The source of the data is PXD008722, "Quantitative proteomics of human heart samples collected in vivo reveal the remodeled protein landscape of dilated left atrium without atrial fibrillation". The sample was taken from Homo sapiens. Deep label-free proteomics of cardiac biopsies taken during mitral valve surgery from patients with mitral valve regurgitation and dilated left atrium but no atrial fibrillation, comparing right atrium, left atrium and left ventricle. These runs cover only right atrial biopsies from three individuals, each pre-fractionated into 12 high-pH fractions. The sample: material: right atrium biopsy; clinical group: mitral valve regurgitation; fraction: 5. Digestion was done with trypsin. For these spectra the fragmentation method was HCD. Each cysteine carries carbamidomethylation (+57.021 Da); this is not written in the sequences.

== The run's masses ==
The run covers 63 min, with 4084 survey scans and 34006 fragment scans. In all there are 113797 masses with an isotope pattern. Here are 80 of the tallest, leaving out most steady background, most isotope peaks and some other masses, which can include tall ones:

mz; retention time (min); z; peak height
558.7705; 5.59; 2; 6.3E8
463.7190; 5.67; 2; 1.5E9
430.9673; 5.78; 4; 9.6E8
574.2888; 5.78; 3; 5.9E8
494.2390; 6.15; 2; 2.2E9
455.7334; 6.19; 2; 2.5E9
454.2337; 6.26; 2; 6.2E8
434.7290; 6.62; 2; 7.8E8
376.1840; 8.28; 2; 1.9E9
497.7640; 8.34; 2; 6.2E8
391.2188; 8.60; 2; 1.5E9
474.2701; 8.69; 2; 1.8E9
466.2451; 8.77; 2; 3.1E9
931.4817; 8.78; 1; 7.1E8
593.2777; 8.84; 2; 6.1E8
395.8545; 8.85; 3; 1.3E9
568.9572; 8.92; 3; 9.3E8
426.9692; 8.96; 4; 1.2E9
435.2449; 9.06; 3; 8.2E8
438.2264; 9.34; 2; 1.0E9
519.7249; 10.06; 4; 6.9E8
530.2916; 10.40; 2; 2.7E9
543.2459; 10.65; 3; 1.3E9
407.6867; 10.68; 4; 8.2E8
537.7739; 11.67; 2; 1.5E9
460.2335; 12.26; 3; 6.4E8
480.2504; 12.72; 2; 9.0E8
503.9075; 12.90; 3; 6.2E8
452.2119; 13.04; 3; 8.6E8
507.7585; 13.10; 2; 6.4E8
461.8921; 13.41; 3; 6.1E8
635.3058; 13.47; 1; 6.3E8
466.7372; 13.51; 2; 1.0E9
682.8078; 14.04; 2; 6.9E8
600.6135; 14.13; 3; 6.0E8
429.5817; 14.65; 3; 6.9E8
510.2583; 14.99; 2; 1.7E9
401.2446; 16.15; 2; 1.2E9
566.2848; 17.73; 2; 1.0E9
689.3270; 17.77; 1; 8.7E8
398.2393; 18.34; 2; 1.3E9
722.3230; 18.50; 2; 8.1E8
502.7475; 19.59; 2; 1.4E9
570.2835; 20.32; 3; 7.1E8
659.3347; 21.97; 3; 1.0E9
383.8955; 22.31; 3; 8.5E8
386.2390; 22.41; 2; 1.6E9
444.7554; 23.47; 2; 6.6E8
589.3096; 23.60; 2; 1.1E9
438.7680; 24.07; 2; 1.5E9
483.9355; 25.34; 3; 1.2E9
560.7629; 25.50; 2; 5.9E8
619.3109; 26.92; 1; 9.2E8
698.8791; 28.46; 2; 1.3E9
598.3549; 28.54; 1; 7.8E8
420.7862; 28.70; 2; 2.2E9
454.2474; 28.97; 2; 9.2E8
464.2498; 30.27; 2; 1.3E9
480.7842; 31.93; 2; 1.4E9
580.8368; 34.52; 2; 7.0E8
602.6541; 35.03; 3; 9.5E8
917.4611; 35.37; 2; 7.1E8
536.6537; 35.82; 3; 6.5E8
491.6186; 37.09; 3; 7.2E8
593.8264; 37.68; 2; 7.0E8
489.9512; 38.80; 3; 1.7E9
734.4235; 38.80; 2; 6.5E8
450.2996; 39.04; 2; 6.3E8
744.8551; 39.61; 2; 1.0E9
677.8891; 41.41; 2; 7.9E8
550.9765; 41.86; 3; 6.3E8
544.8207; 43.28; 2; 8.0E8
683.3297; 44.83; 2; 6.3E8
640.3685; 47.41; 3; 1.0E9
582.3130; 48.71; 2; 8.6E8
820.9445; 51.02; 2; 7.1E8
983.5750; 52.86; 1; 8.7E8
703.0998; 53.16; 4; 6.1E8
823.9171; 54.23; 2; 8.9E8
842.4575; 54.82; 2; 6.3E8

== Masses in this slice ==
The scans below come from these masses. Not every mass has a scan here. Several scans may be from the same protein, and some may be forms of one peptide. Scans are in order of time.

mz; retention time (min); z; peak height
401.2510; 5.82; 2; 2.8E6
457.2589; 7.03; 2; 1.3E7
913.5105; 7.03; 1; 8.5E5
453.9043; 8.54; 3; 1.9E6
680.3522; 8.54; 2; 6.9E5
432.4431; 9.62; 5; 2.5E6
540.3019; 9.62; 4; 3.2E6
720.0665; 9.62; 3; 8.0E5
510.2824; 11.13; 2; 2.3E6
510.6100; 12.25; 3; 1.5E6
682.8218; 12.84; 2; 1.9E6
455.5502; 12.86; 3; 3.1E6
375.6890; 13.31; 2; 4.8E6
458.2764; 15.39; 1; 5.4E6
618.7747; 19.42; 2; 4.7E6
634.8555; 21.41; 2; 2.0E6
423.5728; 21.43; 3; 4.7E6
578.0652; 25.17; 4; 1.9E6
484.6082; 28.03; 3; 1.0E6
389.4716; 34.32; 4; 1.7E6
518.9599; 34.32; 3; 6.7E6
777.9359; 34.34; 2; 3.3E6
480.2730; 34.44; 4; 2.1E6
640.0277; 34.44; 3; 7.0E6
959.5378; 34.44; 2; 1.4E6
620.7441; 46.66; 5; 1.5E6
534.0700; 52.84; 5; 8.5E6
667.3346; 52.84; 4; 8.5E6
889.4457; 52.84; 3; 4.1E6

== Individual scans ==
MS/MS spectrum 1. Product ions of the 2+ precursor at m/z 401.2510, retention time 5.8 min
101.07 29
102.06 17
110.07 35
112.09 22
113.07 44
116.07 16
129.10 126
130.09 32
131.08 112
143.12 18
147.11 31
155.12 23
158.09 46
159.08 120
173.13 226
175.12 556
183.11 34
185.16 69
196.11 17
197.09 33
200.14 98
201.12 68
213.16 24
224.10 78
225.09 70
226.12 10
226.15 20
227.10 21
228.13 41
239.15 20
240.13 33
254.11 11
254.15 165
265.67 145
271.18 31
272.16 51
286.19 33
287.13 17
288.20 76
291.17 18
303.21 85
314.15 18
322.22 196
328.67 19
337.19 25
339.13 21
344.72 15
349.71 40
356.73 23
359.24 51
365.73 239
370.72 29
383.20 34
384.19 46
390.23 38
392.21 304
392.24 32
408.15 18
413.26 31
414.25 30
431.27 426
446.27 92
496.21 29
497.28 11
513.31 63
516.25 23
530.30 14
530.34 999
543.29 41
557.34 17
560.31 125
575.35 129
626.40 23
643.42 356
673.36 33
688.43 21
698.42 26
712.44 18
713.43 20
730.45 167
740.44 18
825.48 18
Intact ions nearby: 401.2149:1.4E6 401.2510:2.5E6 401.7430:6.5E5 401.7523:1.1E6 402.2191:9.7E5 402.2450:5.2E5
What it could be:
1) ASIVQKR (prob. 99%)
Peaks accounted for:
y1: 175.12
y2: 303.21
y3: 431.27
y4: 530.34
y4++: 265.67
y5: 643.42
y5++: 322.22
y6: 730.45
y6++: 365.73
b2: 159.08
b3: 272.16
y1-NH3: 158.09
y2-NH3: 286.19
y3-H2O: 413.26
y3-NH3: 414.25
y4-NH3: 513.31
y5-NH3: 626.40
y6-H2O: 712.44
y6-NH3: 713.43
y6-H2O++: 356.73
b3-H2O: 254.15
a2: 131.08
prec-H2O++: 392.24
SI-CO internal: 173.13
SI-H2O internal: 183.11
IV-CO internal: 185.16
SI internal: 201.12
IV internal: 213.16
Imm-Q: 101.07
Imm-R-NH3: 112.09
Apparently also in the isolation window: NLGKVGSK [z=2] - y1 147.11, b2 228.13, y3 291.17, y4 390.23, y6 575.35, y7 688.43

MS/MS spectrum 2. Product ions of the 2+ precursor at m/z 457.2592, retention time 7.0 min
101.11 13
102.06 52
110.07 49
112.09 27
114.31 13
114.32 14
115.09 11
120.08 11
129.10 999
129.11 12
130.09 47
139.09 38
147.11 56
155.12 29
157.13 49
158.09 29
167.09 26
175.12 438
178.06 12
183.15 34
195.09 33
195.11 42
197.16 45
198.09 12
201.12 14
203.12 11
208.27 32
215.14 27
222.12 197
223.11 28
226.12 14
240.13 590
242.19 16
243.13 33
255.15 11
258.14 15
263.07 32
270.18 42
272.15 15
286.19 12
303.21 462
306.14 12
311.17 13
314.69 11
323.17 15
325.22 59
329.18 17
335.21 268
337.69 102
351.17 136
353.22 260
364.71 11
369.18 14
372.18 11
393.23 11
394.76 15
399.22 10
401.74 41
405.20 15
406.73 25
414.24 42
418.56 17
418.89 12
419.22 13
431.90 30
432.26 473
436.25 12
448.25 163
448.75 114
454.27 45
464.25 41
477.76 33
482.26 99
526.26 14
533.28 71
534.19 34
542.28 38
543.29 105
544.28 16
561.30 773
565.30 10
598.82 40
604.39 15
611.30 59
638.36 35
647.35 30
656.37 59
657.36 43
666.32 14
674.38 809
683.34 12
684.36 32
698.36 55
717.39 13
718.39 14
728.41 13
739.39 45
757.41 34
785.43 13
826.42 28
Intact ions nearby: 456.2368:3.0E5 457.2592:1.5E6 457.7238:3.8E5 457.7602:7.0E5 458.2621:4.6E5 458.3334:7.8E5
What it could be:
1) (-17.03)-QKLEEKR (prob. 99%)
Peaks accounted for:
y1: 175.12
y2: 303.21
y3: 432.26
y4: 561.30
y5: 674.38
y5++: 337.69
y6++: 401.74
b2: 240.13
b3: 353.22
b4: 482.26
b5: 611.30
b6: 739.39
y1-NH3: 158.09
y2-NH3: 286.19
y3-H2O: 414.24
y4-H2O: 543.29
y4-H2O++: 272.15
y5-H2O: 656.37
y5-NH3: 657.36
y5-NH3++: 329.18
y6-NH3++: 393.23
b2-H2O: 222.12
b2-NH3: 223.11
b3-H2O: 335.21
b4-H2O: 464.25
a3: 325.22
a4: 454.27
prec-H2O++: 448.25
prec-NH3++: 448.75
LE-CO internal: 215.14
KL internal: 242.19
LE internal: 243.13
EK internal: 258.14
LEE internal: 372.18
Imm-K: 101.11
Imm-E: 102.06
Imm-R-NH3: 112.09

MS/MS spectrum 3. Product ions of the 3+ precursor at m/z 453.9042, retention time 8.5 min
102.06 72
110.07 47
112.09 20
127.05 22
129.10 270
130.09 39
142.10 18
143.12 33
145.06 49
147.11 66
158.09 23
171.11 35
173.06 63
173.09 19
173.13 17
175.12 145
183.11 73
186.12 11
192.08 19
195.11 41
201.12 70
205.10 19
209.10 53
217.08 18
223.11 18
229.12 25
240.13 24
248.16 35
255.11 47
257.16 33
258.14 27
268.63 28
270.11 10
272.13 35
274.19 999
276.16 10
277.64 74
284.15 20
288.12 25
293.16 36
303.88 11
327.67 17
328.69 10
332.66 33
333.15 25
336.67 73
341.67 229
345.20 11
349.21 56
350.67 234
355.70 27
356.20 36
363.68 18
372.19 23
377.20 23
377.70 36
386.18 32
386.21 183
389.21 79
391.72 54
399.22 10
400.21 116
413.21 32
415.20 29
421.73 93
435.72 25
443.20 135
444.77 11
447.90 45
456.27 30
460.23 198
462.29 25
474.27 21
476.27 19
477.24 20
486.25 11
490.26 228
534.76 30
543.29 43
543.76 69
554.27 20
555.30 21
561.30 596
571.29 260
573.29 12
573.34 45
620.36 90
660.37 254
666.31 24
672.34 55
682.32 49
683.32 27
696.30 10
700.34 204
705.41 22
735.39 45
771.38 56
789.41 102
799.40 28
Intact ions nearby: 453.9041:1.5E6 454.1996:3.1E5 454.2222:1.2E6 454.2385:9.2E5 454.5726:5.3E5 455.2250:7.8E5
What it could be:
1) DRNGKEVATDVR (prob. 99%)
Peaks accounted for:
y1: 175.12
y2: 274.19
y3: 389.21
y3++: 195.11
y4: 490.26
y5: 561.30
y6: 660.37
y7: 789.41
b2: 272.13
b3: 386.18
b4: 443.20
b5: 571.29
b6: 700.34
b6++: 350.67
b7: 799.40
b7++: 400.21
b8++: 435.72
b9++: 486.25
b10++: 543.76
y1-NH3: 158.09
y2-NH3: 257.16
y3-NH3: 372.19
y5-H2O: 543.29
b2-NH3: 255.11
b5-NH3: 554.27
b5-NH3++: 277.64
b6-H2O: 682.32
b6-H2O++: 341.67
b9-H2O++: 477.24
b10-H2O++: 534.76
a4: 415.20
a6: 672.34
prec-H2O+++: 447.90
VA-CO internal: 143.12
VA internal: 171.11
AT internal: 173.09
GK internal: 186.12
EV-CO internal: 201.12
TD internal: 217.08
EV internal: 229.12
KE-H2O internal: 240.13
KE internal: 258.14
ATD-H2O internal: 270.11
ATD internal: 288.12
RNGK internal: 456.27
Imm-E: 102.06
Imm-R-NH3: 112.09

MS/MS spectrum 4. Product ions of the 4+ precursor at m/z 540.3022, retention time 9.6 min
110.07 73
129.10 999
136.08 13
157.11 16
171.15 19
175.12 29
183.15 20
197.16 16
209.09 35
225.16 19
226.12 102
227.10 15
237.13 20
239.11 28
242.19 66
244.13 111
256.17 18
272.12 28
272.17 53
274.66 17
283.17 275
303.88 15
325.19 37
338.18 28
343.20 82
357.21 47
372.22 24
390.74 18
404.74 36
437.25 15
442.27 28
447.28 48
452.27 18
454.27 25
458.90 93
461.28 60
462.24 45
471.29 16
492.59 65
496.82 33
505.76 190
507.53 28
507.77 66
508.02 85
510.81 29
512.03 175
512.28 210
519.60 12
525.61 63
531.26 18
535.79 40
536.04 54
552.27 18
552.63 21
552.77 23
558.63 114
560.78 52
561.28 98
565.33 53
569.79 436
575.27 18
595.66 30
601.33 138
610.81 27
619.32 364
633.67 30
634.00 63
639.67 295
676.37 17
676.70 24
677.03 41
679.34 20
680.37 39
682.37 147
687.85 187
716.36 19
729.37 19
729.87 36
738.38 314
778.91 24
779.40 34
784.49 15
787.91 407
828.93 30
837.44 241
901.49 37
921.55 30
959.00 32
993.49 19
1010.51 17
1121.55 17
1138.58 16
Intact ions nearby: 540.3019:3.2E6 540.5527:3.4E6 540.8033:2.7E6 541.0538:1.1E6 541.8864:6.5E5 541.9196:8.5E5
What it could be:
1) IKDKVVTHVQSGTAEHRPR (prob. 99%)
Peaks accounted for:
y1: 175.12
y2: 272.17
y4: 565.33
y4++: 283.17
y8++: 462.24
y9: 1010.51
y9++: 505.76
y10: 1138.58
y10++: 569.79
y11++: 619.32
y12++: 687.85
y12+++: 458.90
y13++: 738.38
y13+++: 492.59
y14++: 787.91
y14+++: 525.61
y15++: 837.44
y15+++: 558.63
y16++: 901.49
y16+++: 601.33
y17++: 959.00
y17+++: 639.67
y18+++: 682.37
y18++++: 512.03
b2: 242.19
b3: 357.21
b7: 784.49
b8: 921.55
b8++: 461.28
b9++: 510.81
y1-H2O: 157.11
y4-NH3++: 274.66
y9-NH3: 993.49
y10-H2O++: 560.78
y10-NH3++: 561.28
y11-NH3++: 610.81
y12-NH3++: 679.34
y13-H2O++: 729.37
y13-NH3++: 729.87
y14-H2O++: 778.91
y14-NH3++: 779.40
y15-NH3++: 828.93
b2-NH3: 225.16
b8-H2O++: 452.27
prec-H2O++++: 535.79
prec-NH3++++: 536.04
HV internal: 237.13
TH internal: 239.11
KD internal: 244.13
VTH internal: 338.18
DKV internal: 343.20
KDK internal: 372.22
VVTH internal: 437.25
DKVV internal: 442.27
KDKV internal: 471.29
Imm-H: 110.07
y18++++ 13C: 512.28

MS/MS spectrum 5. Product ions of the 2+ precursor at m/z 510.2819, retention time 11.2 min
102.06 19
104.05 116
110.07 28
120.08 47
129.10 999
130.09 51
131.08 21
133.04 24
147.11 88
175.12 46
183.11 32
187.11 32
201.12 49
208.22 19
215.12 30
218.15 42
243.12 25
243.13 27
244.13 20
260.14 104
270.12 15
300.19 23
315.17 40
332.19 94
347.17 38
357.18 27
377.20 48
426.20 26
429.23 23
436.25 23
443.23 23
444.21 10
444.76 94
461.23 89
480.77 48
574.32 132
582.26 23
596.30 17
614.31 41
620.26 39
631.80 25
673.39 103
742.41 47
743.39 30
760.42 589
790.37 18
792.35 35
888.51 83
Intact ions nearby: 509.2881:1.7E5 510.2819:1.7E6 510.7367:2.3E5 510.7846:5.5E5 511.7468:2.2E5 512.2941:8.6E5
What it could be:
1) MKSVIENAK (prob. 99%)
Peaks accounted for:
y1: 147.11
y2: 218.15
y3: 332.19
y4: 461.23
y5: 574.32
y6: 673.39
y7: 760.42
y8: 888.51
y8++: 444.76
b2: 260.14
b3: 347.17
y1-H2O: 129.10
y1-NH3: 130.09
y2-NH3: 201.12
y3-NH3: 315.17
y4-H2O: 443.23
y4-NH3: 444.21
y7-H2O: 742.41
y7-NH3: 743.39
y8-NH3++: 436.25
b2-NH3: 243.12
SV internal: 187.11
IE internal: 243.13
SVI internal: 300.19
IEN internal: 357.18
SVIE internal: 429.23
Imm-E: 102.06
Imm-M: 104.05

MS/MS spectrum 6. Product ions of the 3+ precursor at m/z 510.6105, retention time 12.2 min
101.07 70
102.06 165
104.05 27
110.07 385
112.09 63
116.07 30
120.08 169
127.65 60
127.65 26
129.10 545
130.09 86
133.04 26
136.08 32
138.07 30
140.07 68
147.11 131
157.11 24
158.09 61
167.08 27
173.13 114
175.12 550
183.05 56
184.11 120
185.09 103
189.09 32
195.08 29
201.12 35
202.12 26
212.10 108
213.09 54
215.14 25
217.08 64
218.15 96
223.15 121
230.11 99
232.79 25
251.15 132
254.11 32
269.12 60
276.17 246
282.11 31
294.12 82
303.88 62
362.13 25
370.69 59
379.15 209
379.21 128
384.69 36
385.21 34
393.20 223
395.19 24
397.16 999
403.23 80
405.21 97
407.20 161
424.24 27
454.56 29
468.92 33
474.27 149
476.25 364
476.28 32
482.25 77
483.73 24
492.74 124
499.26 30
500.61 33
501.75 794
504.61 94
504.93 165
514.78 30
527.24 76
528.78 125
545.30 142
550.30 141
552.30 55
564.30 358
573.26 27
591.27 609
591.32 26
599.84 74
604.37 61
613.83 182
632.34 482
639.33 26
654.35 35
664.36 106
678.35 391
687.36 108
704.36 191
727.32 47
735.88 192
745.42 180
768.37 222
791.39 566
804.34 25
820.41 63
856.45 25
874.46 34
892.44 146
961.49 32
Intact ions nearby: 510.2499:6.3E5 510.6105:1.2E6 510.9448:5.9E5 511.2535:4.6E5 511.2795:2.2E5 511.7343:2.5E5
What it could be:
1) RRQQSEISAAVER (prob. 99%)
Peaks accounted for:
y1: 175.12
y3: 403.23
y3++: 202.12
y4: 474.27
y5: 545.30
y6: 632.34
y7: 745.42
y8: 874.46
y9: 961.49
y12++: 687.36
b2++: 157.11
b6++: 393.20
b9++: 528.78
b10++: 564.30
b11++: 613.83
b12++: 678.35
y1-NH3: 158.09
y8-H2O: 856.45
b3-NH3: 424.24
b4-NH3: 552.30
b5-NH3: 639.33
b6-NH3: 768.37
b6-NH3++: 384.69
prec-H2O+++: 504.61
prec-NH3+++: 504.93
SAA-H2O internal: 212.10
SAA internal: 230.11
Imm-Q: 101.07
Imm-E: 102.06
Imm-R-NH3: 112.09

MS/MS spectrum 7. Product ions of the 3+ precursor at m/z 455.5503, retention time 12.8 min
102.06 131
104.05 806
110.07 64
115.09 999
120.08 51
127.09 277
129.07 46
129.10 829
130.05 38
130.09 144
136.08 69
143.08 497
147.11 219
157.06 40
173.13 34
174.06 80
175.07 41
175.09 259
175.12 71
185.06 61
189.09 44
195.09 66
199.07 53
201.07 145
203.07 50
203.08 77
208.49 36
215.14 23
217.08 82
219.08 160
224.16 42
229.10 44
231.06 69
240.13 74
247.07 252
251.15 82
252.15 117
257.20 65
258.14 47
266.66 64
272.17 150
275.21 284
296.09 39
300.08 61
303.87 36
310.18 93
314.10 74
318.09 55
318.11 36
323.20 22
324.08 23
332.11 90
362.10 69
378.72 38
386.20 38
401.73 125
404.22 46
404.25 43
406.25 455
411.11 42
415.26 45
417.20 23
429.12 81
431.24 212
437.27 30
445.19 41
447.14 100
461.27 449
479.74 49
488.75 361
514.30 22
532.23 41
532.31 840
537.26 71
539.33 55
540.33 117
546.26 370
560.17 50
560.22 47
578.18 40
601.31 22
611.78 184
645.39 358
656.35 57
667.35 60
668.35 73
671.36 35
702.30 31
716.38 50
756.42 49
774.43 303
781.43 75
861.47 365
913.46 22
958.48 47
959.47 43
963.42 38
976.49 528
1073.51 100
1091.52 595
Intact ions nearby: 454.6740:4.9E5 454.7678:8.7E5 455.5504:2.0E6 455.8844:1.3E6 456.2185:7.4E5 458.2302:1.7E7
What it could be:
1) AAMDN(+0.98)SEIAGEKK (prob. 99%)
Peaks accounted for:
y1: 147.11
y2: 275.21
y3: 404.25
y4: 461.27
y5: 532.31
y5++: 266.66
y6: 645.39
y6++: 323.20
y7: 774.43
y8: 861.47
y8++: 431.24
y9: 976.49
y9++: 488.75
y10: 1091.52
y10++: 546.26
y11++: 611.78
b2: 143.08
y1-H2O: 129.10
y1-NH3: 130.09
y2-H2O: 257.20
y5-H2O: 514.30
y5-NH3++: 258.14
y7-H2O: 756.42
y7-H2O++: 378.72
y9-H2O: 958.48
y9-NH3: 959.47
y9-H2O++: 479.74
y10-H2O: 1073.51
y10-H2O++: 537.26
a2: 115.09
AG internal: 129.07
N(+0.98)S-CO internal: 175.07
AM-CO internal: 175.09
N(+0.98)S-H2O internal: 185.06
SE-CO internal: 189.09
SE-H2O internal: 199.07
N(+0.98)S internal: 203.07
AM internal: 203.08
SE internal: 217.08
MD-CO internal: 219.08
DN(+0.98) internal: 231.06
MD internal: 247.07
DN(+0.98)S-H2O internal: 300.08
N(+0.98)SE-H2O internal: 314.10
DN(+0.98)S internal: 318.09
AMD internal: 318.11
N(+0.98)SE internal: 332.11
MDN(+0.98) internal: 362.10
AGEK internal: 386.20
N(+0.98)SEI internal: 445.19
DN(+0.98)SE internal: 447.14
Imm-E: 102.06
Imm-M: 104.05

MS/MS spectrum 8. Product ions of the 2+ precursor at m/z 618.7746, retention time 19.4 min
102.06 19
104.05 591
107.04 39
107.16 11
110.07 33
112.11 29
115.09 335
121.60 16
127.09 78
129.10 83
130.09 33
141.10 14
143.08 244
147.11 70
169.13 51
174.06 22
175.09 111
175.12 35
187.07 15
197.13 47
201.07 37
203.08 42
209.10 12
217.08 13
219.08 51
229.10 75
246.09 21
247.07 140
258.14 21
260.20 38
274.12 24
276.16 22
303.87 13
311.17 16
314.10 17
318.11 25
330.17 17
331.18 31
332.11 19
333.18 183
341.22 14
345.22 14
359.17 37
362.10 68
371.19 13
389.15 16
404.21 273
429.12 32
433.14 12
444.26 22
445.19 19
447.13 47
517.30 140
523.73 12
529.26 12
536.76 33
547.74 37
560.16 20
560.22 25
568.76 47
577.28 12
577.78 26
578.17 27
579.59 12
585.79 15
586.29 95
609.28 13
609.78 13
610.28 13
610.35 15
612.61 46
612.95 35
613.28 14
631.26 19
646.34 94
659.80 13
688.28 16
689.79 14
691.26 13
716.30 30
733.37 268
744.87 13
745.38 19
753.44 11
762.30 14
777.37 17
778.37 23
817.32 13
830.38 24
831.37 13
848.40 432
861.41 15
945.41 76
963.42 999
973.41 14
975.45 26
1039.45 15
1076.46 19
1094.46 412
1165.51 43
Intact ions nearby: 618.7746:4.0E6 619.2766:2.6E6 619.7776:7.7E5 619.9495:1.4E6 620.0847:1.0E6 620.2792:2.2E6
Relative to scan 7, the neutral mass is about 128.09 Da lighter. Shared peaks include scan 7's b2 and y1. Shifted by that mass: scan 7's y3 to 276.16 (y2 here), y4 to 333.18 (y3 here), y5 to 404.21 (y4 here), y6 to 517.30 (y5 here), y7 to 646.34 (y6 here).
What it could be:
1) AAMDN(+0.98)SEIAGEK (prob. 99%)
Peaks accounted for:
y1: 147.11
y2: 276.16
y3: 333.18
y4: 404.21
y5: 517.30
y6: 646.34
y7: 733.37
y8: 848.40
y9: 963.42
y10: 1094.46
y10++: 547.74
y11: 1165.51
b2: 143.08
b3: 274.12
b4: 389.15
y1-H2O: 129.10
y1-NH3: 130.09
y2-H2O: 258.14
y8-H2O: 830.38
y8-NH3: 831.37
y9-H2O: 945.41
y10-H2O: 1076.46
a2: 115.09
AM-CO internal: 175.09
GE internal: 187.07
AM internal: 203.08
SE internal: 217.08
MD-CO internal: 219.08
MD internal: 247.07
N(+0.98)SE-H2O internal: 314.10
AMD internal: 318.11
SEI internal: 330.17
N(+0.98)SE internal: 332.11
MDN(+0.98) internal: 362.10
EIAG internal: 371.19
AMDN(+0.98) internal: 433.14
N(+0.98)SEI internal: 445.19
DN(+0.98)SE internal: 447.13
Imm-E: 102.06
Imm-M: 104.05

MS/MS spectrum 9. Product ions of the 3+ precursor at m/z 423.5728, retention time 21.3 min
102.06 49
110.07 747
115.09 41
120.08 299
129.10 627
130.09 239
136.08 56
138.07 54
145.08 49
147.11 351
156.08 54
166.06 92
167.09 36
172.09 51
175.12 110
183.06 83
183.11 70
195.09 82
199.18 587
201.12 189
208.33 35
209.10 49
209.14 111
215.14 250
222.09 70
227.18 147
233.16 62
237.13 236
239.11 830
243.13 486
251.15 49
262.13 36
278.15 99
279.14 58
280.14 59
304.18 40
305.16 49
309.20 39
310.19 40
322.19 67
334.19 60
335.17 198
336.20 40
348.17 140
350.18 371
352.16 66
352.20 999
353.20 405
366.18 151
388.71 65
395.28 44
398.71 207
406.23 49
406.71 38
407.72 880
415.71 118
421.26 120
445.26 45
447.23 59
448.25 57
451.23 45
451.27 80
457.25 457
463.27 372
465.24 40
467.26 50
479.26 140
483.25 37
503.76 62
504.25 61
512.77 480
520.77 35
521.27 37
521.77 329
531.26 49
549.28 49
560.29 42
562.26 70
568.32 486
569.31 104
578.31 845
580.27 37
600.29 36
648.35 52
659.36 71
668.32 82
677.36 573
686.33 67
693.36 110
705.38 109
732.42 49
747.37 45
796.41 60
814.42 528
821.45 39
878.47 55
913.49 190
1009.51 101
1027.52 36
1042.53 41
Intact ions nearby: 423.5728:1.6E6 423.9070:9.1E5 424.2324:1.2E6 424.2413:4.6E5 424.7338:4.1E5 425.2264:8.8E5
What it could be:
1) ILEVHVDKGMK (prob. 99%)
Peaks accounted for:
y1: 147.11
y2: 278.15
y3: 335.17
y4: 463.27
y6: 677.36
y7: 814.42
y7++: 407.72
y8: 913.49
y8++: 457.25
y9: 1042.53
y9++: 521.77
y10++: 578.31
b2: 227.18
y1-H2O: 129.10
y1-NH3: 130.09
y4-H2O: 445.26
y6-H2O: 659.36
y7-H2O: 796.41
y7-H2O++: 398.71
y8-H2O++: 448.25
y9-H2O++: 512.77
y10-H2O++: 569.31
a2: 199.18
VH-CO internal: 209.14
LE-CO internal: 215.14
VH internal: 237.13
LE internal: 243.13
VHV internal: 336.20
EVH-H2O internal: 348.17
HVD internal: 352.16
EVH internal: 366.18
VHVD internal: 451.23
EVHV internal: 465.24
LEVH internal: 479.26
Imm-E: 102.06
Imm-H: 110.07

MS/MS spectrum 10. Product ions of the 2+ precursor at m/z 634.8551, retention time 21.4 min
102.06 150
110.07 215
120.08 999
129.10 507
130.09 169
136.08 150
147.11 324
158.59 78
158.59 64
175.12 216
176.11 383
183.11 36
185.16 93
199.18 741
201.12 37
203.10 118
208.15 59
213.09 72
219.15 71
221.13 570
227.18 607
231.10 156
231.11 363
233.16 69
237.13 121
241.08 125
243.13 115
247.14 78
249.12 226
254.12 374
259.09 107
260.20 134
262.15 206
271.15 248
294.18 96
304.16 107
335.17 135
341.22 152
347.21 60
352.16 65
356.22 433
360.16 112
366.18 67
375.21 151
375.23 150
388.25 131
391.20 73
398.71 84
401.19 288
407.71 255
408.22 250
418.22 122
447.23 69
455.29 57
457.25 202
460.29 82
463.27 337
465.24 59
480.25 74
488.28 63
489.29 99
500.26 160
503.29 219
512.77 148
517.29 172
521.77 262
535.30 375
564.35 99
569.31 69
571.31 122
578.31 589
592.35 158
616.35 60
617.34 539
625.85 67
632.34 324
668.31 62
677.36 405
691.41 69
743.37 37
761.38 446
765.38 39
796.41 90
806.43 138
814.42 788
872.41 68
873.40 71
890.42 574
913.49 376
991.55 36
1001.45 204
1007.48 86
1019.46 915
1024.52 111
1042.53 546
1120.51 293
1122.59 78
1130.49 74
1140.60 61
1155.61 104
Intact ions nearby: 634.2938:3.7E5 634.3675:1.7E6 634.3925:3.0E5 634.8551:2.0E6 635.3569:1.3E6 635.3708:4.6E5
The same neutral mass as scan 9, in a different charge state and at about the same time. Shared peaks include scan 9's y6, y7, y7++, y8, y8++, y9, y9++ and y10++.
What it could be:
1) ILEVHVDKGMK (prob. 99%)
Peaks accounted for:
y1: 147.11
y3: 335.17
y4: 463.27
y6: 677.36
y7: 814.42
y7++: 407.71
y8: 913.49
y8++: 457.25
y9: 1042.53
y9++: 521.77
y10: 1155.61
y10++: 578.31
b2: 227.18
b3: 356.22
b4: 455.29
b5: 592.35
b6: 691.41
b7: 806.43
b9: 991.55
b10: 1122.59
y1-H2O: 129.10
y1-NH3: 130.09
y7-H2O: 796.41
y7-H2O++: 398.71
y9-H2O: 1024.52
y9-H2O++: 512.77
y10-H2O++: 569.31
a2: 199.18
a5: 564.35
prec-H2O++: 625.85
HVD internal: 352.16
EVH internal: 366.18
EVHV internal: 465.24
HVDK internal: 480.25
Imm-E: 102.06
Imm-H: 110.07
Apparently also in the isolation window: FTEEEEQLSR [z=2] - y1 175.12, b2 249.12, y2 262.15, y4 503.29, y5 632.34, y6 761.38, y7 890.42, y8 1019.46, y9 1120.51

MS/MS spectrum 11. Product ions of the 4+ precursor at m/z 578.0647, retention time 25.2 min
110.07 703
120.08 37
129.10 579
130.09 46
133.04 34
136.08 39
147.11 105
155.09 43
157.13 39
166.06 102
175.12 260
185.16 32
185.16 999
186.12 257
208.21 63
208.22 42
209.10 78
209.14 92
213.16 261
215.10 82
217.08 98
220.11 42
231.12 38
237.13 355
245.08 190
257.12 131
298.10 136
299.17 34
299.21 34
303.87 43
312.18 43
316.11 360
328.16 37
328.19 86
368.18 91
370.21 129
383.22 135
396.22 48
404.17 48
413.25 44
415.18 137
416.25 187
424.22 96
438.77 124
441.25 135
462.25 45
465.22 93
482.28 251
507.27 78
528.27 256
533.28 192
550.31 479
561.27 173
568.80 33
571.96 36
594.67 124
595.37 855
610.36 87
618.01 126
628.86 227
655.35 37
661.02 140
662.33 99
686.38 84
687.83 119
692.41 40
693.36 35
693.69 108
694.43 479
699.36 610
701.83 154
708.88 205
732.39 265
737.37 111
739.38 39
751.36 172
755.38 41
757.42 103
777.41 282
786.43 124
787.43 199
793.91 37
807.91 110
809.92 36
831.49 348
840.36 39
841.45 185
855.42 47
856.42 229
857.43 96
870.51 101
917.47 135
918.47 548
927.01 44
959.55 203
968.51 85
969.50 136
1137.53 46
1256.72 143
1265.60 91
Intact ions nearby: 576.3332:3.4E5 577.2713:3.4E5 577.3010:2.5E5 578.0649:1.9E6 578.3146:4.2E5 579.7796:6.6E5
What it could be:
1) IVDEAVKHCPTVQHVLVAHR at M+1 (prob. 99%)
Peaks accounted for:
y1: 175.12
y2: 312.18
y3: 383.22
y4: 482.28
y5: 595.37
y6: 694.43
y7: 831.49
y7++: 416.25
y8: 959.55
y11: 1256.72
y11++: 628.86
y12++: 708.88
y13++: 777.41
y14++: 841.45
y16+++: 618.01
y17+++: 661.02
y18+++: 699.36
y19+++: 732.39
b2: 213.16
b3: 328.19
b5: 528.27
b13++: 739.38
b14++: 807.91
b15++: 857.43
b15+++: 571.96
a2: 185.16
AH internal: 209.10
HV-CO internal: 209.14
VD internal: 215.10
DE-CO internal: 217.08
HV internal: 237.13
DE internal: 245.08
HC internal: 298.10
AVK internal: 299.21
DEA internal: 316.11
VDEA internal: 415.18
Imm-H: 110.07
Imm-C(cam): 133.04

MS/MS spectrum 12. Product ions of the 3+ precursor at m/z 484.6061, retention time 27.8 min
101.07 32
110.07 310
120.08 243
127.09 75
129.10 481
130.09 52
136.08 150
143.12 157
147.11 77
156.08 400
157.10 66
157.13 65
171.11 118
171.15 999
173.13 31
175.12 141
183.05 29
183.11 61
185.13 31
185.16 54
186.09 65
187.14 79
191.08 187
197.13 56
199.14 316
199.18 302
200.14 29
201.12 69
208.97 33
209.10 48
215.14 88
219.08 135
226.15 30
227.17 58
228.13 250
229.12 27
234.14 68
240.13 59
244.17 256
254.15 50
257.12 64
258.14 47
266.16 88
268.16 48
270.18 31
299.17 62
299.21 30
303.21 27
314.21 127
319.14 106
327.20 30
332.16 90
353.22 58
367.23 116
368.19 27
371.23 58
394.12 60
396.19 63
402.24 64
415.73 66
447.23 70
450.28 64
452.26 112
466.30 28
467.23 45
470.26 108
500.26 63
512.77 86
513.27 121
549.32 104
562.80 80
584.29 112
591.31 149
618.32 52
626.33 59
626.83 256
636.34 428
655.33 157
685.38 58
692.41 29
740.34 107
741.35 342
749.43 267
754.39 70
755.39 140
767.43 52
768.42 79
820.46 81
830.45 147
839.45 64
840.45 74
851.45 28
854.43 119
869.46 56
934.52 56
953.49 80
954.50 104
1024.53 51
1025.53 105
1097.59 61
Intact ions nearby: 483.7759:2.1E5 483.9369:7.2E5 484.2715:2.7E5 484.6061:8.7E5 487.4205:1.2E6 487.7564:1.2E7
What it could be: unknown

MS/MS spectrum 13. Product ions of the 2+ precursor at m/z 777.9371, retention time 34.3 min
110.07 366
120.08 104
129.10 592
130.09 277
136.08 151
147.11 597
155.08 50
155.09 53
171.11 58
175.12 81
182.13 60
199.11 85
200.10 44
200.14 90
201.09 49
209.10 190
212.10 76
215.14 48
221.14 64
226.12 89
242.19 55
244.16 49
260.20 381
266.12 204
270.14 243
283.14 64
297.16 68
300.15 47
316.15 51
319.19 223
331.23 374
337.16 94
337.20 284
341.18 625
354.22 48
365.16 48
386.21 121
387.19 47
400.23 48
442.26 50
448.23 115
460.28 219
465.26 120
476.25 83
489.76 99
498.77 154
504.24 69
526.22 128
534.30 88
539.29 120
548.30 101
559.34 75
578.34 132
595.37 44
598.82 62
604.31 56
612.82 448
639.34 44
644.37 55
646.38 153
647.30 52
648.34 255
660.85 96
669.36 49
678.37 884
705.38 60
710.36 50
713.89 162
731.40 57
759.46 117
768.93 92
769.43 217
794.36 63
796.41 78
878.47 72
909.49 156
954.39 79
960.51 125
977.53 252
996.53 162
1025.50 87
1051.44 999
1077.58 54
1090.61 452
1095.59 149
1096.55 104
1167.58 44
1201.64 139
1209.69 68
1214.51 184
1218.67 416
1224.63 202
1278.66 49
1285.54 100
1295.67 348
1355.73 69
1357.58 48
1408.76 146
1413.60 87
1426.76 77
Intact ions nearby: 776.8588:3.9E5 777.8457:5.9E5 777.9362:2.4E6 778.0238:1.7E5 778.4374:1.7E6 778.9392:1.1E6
What it could be:
1) KAHQLW(+31.99)LSVEALK (prob. 90%)
Peaks accounted for:
y1: 147.11
y2: 260.20
y3: 331.23
y4: 460.28
y5: 559.34
y6: 646.38
y7: 759.46
y8: 977.53
y9: 1090.61
y10: 1218.67
y11: 1355.73
y11++: 678.37
y12: 1426.76
y12++: 713.89
b2: 200.14
b3: 337.20
b4: 465.26
b5: 578.34
b6: 796.41
b7: 909.49
b8: 996.53
b8++: 498.77
b9: 1095.59
b9++: 548.30
b10: 1224.63
b10++: 612.82
b11: 1295.67
b11++: 648.34
b12: 1408.76
y1-H2O: 129.10
y1-NH3: 130.09
y2-H2O: 242.19
y4-H2O: 442.26
y8-NH3: 960.51
y10-NH3: 1201.64
y11-H2O++: 669.36
y12-NH3++: 705.38
b2-H2O: 182.13
b3-H2O: 319.19
b4-NH3: 448.23
b8-H2O++: 489.76
b9-H2O: 1077.58
b9-H2O++: 539.29
b10-NH3++: 604.31
b11-NH3: 1278.66
b11-H2O++: 639.34
prec-H2O++: 768.93
prec-NH3++: 769.43
EA internal: 201.09
AH internal: 209.10
HQ internal: 266.12
VEA internal: 300.15
SVE internal: 316.15
AHQ internal: 337.16
SVEA internal: 387.19
Imm-H: 110.07

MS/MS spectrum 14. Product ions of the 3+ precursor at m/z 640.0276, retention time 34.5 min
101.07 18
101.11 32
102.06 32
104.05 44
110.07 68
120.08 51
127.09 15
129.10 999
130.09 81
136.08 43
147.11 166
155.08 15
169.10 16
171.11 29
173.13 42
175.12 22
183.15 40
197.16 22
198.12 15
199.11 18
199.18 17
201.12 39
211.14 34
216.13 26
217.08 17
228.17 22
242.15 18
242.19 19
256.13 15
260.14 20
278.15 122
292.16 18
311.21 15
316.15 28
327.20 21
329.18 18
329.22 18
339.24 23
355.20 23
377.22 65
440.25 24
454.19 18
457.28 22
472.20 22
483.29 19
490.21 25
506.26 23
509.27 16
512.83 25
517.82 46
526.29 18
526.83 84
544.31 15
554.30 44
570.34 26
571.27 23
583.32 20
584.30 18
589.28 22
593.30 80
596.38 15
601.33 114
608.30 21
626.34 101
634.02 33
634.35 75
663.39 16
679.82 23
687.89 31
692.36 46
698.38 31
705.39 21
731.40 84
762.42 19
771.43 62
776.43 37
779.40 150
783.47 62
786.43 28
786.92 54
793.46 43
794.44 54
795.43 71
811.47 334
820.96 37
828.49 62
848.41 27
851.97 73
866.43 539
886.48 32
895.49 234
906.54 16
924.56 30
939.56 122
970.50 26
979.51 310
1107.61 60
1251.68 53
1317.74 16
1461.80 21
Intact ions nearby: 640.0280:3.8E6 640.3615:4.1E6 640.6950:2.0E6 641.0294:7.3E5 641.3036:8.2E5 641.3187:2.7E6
What it could be:
1) KSIQSGPLKISSVSEVMK (prob. 99%)
Peaks accounted for:
y1: 147.11
y2: 278.15
y3: 377.22
y4: 506.26
y5: 593.30
y6: 692.36
y7: 779.40
y8: 866.43
y9: 979.51
y10: 1107.61
y10++: 554.30
y12: 1317.74
y13++: 687.89
y14: 1461.80
y14++: 731.40
y15++: 795.43
y16++: 851.97
y17++: 895.49
b2: 216.13
b3: 329.22
b4: 457.28
b5: 544.31
b6: 601.33
b7: 698.38
b8: 811.47
b9: 939.56
b10++: 526.83
b11++: 570.34
b13++: 663.39
b15++: 771.43
b16++: 820.96
b17++: 886.48
y1-H2O: 129.10
y1-NH3: 130.09
y2-H2O: 260.14
y8-H2O: 848.41
y15-H2O++: 786.43
y15-NH3++: 786.92
b2-H2O: 198.12
b2-NH3: 199.11
b3-H2O: 311.21
b4-NH3: 440.25
b6-H2O: 583.32
b6-NH3: 584.30
b6-H2O++: 292.16
b8-H2O: 793.46
b8-NH3: 794.44
b10-H2O++: 517.82
b15-H2O++: 762.42
a1: 101.11
a8: 783.47
prec-H2O+++: 634.02
prec-NH3+++: 634.35
GP-CO internal: 127.09
GP internal: 155.08
SI-CO internal: 173.13
PL-CO internal: 183.15
SI internal: 201.12
PL internal: 211.14
SE internal: 217.08
IQ internal: 242.15
LK internal: 242.19
VSE internal: 316.15
SIQ internal: 329.18
PLK internal: 339.24
SGPL internal: 355.20
Imm-Q: 101.07
Imm-E: 102.06
Imm-M: 104.05

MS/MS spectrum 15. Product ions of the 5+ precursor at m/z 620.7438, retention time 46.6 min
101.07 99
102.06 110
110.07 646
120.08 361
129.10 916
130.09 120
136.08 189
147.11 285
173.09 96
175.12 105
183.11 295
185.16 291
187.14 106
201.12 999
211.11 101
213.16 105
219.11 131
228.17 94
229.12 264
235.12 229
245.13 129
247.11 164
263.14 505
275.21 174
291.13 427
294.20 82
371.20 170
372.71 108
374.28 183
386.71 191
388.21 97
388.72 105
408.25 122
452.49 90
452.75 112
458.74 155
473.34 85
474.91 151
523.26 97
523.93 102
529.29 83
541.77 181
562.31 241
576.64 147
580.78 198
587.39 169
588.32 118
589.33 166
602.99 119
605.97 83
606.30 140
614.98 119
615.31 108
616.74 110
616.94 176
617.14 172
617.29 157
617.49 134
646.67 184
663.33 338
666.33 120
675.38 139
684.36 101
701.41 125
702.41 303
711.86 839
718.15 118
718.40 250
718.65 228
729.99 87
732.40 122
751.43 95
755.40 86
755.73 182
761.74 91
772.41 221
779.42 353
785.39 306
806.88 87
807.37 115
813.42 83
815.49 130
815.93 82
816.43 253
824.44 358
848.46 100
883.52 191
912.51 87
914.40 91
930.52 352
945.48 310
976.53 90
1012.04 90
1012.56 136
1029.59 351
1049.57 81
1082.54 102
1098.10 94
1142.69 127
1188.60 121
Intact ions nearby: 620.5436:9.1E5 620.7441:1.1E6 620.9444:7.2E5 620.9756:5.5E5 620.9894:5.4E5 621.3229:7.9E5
What it could be:
1) EVAGAKPHITAAEGKLHNMIVDLDNVVKK at M+2 (prob. 99%)
Peaks accounted for:
y1: 147.11
y2: 275.21
y3: 374.28
y4: 473.34
y5: 587.39
y5++: 294.20
y6: 702.41
y7: 815.49
y7++: 408.25
y8: 930.52
y9: 1029.59
y10: 1142.69
y15+++: 589.33
y17++: 976.53
y18++: 1012.04
y20++: 1098.10
y20+++: 732.40
b2: 229.12
b22+++: 761.74
y1-H2O: 129.10
y1-NH3: 130.09
y8-H2O: 912.51
y9-NH3: 1012.56
b2-H2O: 211.11
b8-H2O: 772.41
b8-H2O++: 386.71
b11-H2O++: 529.29
a1: 102.06
a2: 201.12
prec-H2O^5: 616.74
prec-NH3^5: 616.94
Imm-H: 110.07
prec-NH3^5 13C: 617.14

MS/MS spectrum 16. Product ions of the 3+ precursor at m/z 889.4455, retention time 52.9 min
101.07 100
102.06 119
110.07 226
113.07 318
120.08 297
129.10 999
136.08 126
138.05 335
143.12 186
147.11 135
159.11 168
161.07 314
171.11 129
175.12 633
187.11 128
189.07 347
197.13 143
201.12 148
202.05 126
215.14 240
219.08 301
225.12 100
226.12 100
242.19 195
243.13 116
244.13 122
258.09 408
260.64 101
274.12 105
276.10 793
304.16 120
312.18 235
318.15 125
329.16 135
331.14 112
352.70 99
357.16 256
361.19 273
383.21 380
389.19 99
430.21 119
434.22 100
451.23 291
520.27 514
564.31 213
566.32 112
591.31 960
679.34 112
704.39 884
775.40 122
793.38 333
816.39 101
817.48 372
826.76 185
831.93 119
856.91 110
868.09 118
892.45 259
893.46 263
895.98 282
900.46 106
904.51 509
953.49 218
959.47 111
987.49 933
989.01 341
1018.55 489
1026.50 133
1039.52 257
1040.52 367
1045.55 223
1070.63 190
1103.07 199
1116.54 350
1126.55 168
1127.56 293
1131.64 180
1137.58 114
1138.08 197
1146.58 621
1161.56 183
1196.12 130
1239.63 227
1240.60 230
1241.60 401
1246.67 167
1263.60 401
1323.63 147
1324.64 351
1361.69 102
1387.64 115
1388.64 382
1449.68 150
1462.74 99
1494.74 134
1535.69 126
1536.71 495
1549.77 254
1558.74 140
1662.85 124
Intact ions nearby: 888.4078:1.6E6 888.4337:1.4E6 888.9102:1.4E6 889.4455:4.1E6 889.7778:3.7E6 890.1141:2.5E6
What it could be:
1) GMSVSDLADKLSTDDLNSLIAHAHR (prob. 99%)
Peaks accounted for:
y1: 175.12
y2: 312.18
y3: 383.21
y4: 520.27
y4++: 260.64
y5: 591.31
y6: 704.39
y6++: 352.70
y7: 817.48
y8: 904.51
y9: 1018.55
y10: 1131.64
y10++: 566.32
y11: 1246.67
y12: 1361.69
y13: 1462.74
y14: 1549.77
y14++: 775.40
y15: 1662.85
y15++: 831.93
y16++: 895.98
y17++: 953.49
y18++: 989.01
y19++: 1045.55
y20++: 1103.07
y21++: 1146.58
y22++: 1196.12
y23++: 1239.63
y23+++: 826.76
b2: 189.07
b3: 276.10
b15: 1535.69
y21-H2O++: 1137.58
y21-NH3++: 1138.08
b3-H2O: 258.09
b4-H2O: 357.16
a2: 161.07
SV-CO internal: 159.11
SV internal: 187.11
LS internal: 201.12
MS internal: 219.08
KL internal: 242.19
DK internal: 244.13
MSV internal: 318.15
Imm-H: 110.07

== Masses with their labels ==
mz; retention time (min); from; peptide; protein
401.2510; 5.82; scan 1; ASIVQKR; SPON1
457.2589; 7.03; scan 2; (-17.03)-QKLEEKR; IMMT
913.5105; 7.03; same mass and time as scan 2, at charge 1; (-17.03)-QKLEEKR; IMMT
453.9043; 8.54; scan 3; DRNGKEVATDVR; CSDE1
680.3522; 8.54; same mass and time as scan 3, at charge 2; DRNGKEVATDVR; CSDE1
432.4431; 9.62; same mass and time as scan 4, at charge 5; IKDKVVTHVQSGTAEHRPR; TANC1
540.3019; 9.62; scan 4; IKDKVVTHVQSGTAEHRPR; TANC1
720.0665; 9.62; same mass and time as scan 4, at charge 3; IKDKVVTHVQSGTAEHRPR; TANC1
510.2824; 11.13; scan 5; MKSVIENAK; IMMT
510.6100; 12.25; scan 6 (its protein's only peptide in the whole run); RRQQSEISAAVER; PRRC2C (rests on one peptide)
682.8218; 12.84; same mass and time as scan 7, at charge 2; AAMDN(+0.98)SEIAGEKK; IMMT
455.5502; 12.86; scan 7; AAMDN(+0.98)SEIAGEKK; IMMT
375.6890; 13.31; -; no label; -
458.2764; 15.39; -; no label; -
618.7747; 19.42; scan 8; AAMDN(+0.98)SEIAGEK; IMMT
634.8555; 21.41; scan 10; ILEVHVDKGMK; DNAJA2
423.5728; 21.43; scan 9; ILEVHVDKGMK; DNAJA2
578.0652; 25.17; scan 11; IVDEAVKHCPTVQHVLVAHR at M+1; ACSS1
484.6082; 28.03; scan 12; no label; -
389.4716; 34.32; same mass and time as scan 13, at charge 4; KAHQLW(+31.99)LSVEALK; IMMT
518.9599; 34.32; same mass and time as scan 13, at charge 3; KAHQLW(+31.99)LSVEALK; IMMT
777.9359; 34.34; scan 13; KAHQLW(+31.99)LSVEALK; IMMT
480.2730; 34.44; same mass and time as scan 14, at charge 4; KSIQSGPLKISSVSEVMK; IMMT
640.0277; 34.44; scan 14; KSIQSGPLKISSVSEVMK; IMMT
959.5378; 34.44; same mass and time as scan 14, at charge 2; KSIQSGPLKISSVSEVMK; IMMT
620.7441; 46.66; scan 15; EVAGAKPHITAAEGKLHNMIVDLDNVVKK at M+2; IMMT
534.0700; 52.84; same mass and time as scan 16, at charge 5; GMSVSDLADKLSTDDLNSLIAHAHR; IMMT
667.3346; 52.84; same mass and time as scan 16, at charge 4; GMSVSDLADKLSTDDLNSLIAHAHR; IMMT
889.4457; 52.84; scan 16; GMSVSDLADKLSTDDLNSLIAHAHR; IMMT

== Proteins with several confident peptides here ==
- Scans 2, 5, 7, 8, 13, 14, 15 and 16: 8 peptides of MICOS complex subunit MIC60 (IMMT, Q16891). These scans cover residues 102-119, 258-270, 305-313, 316-344, 386-410, 437-443 and 565-577 of its 758 residues.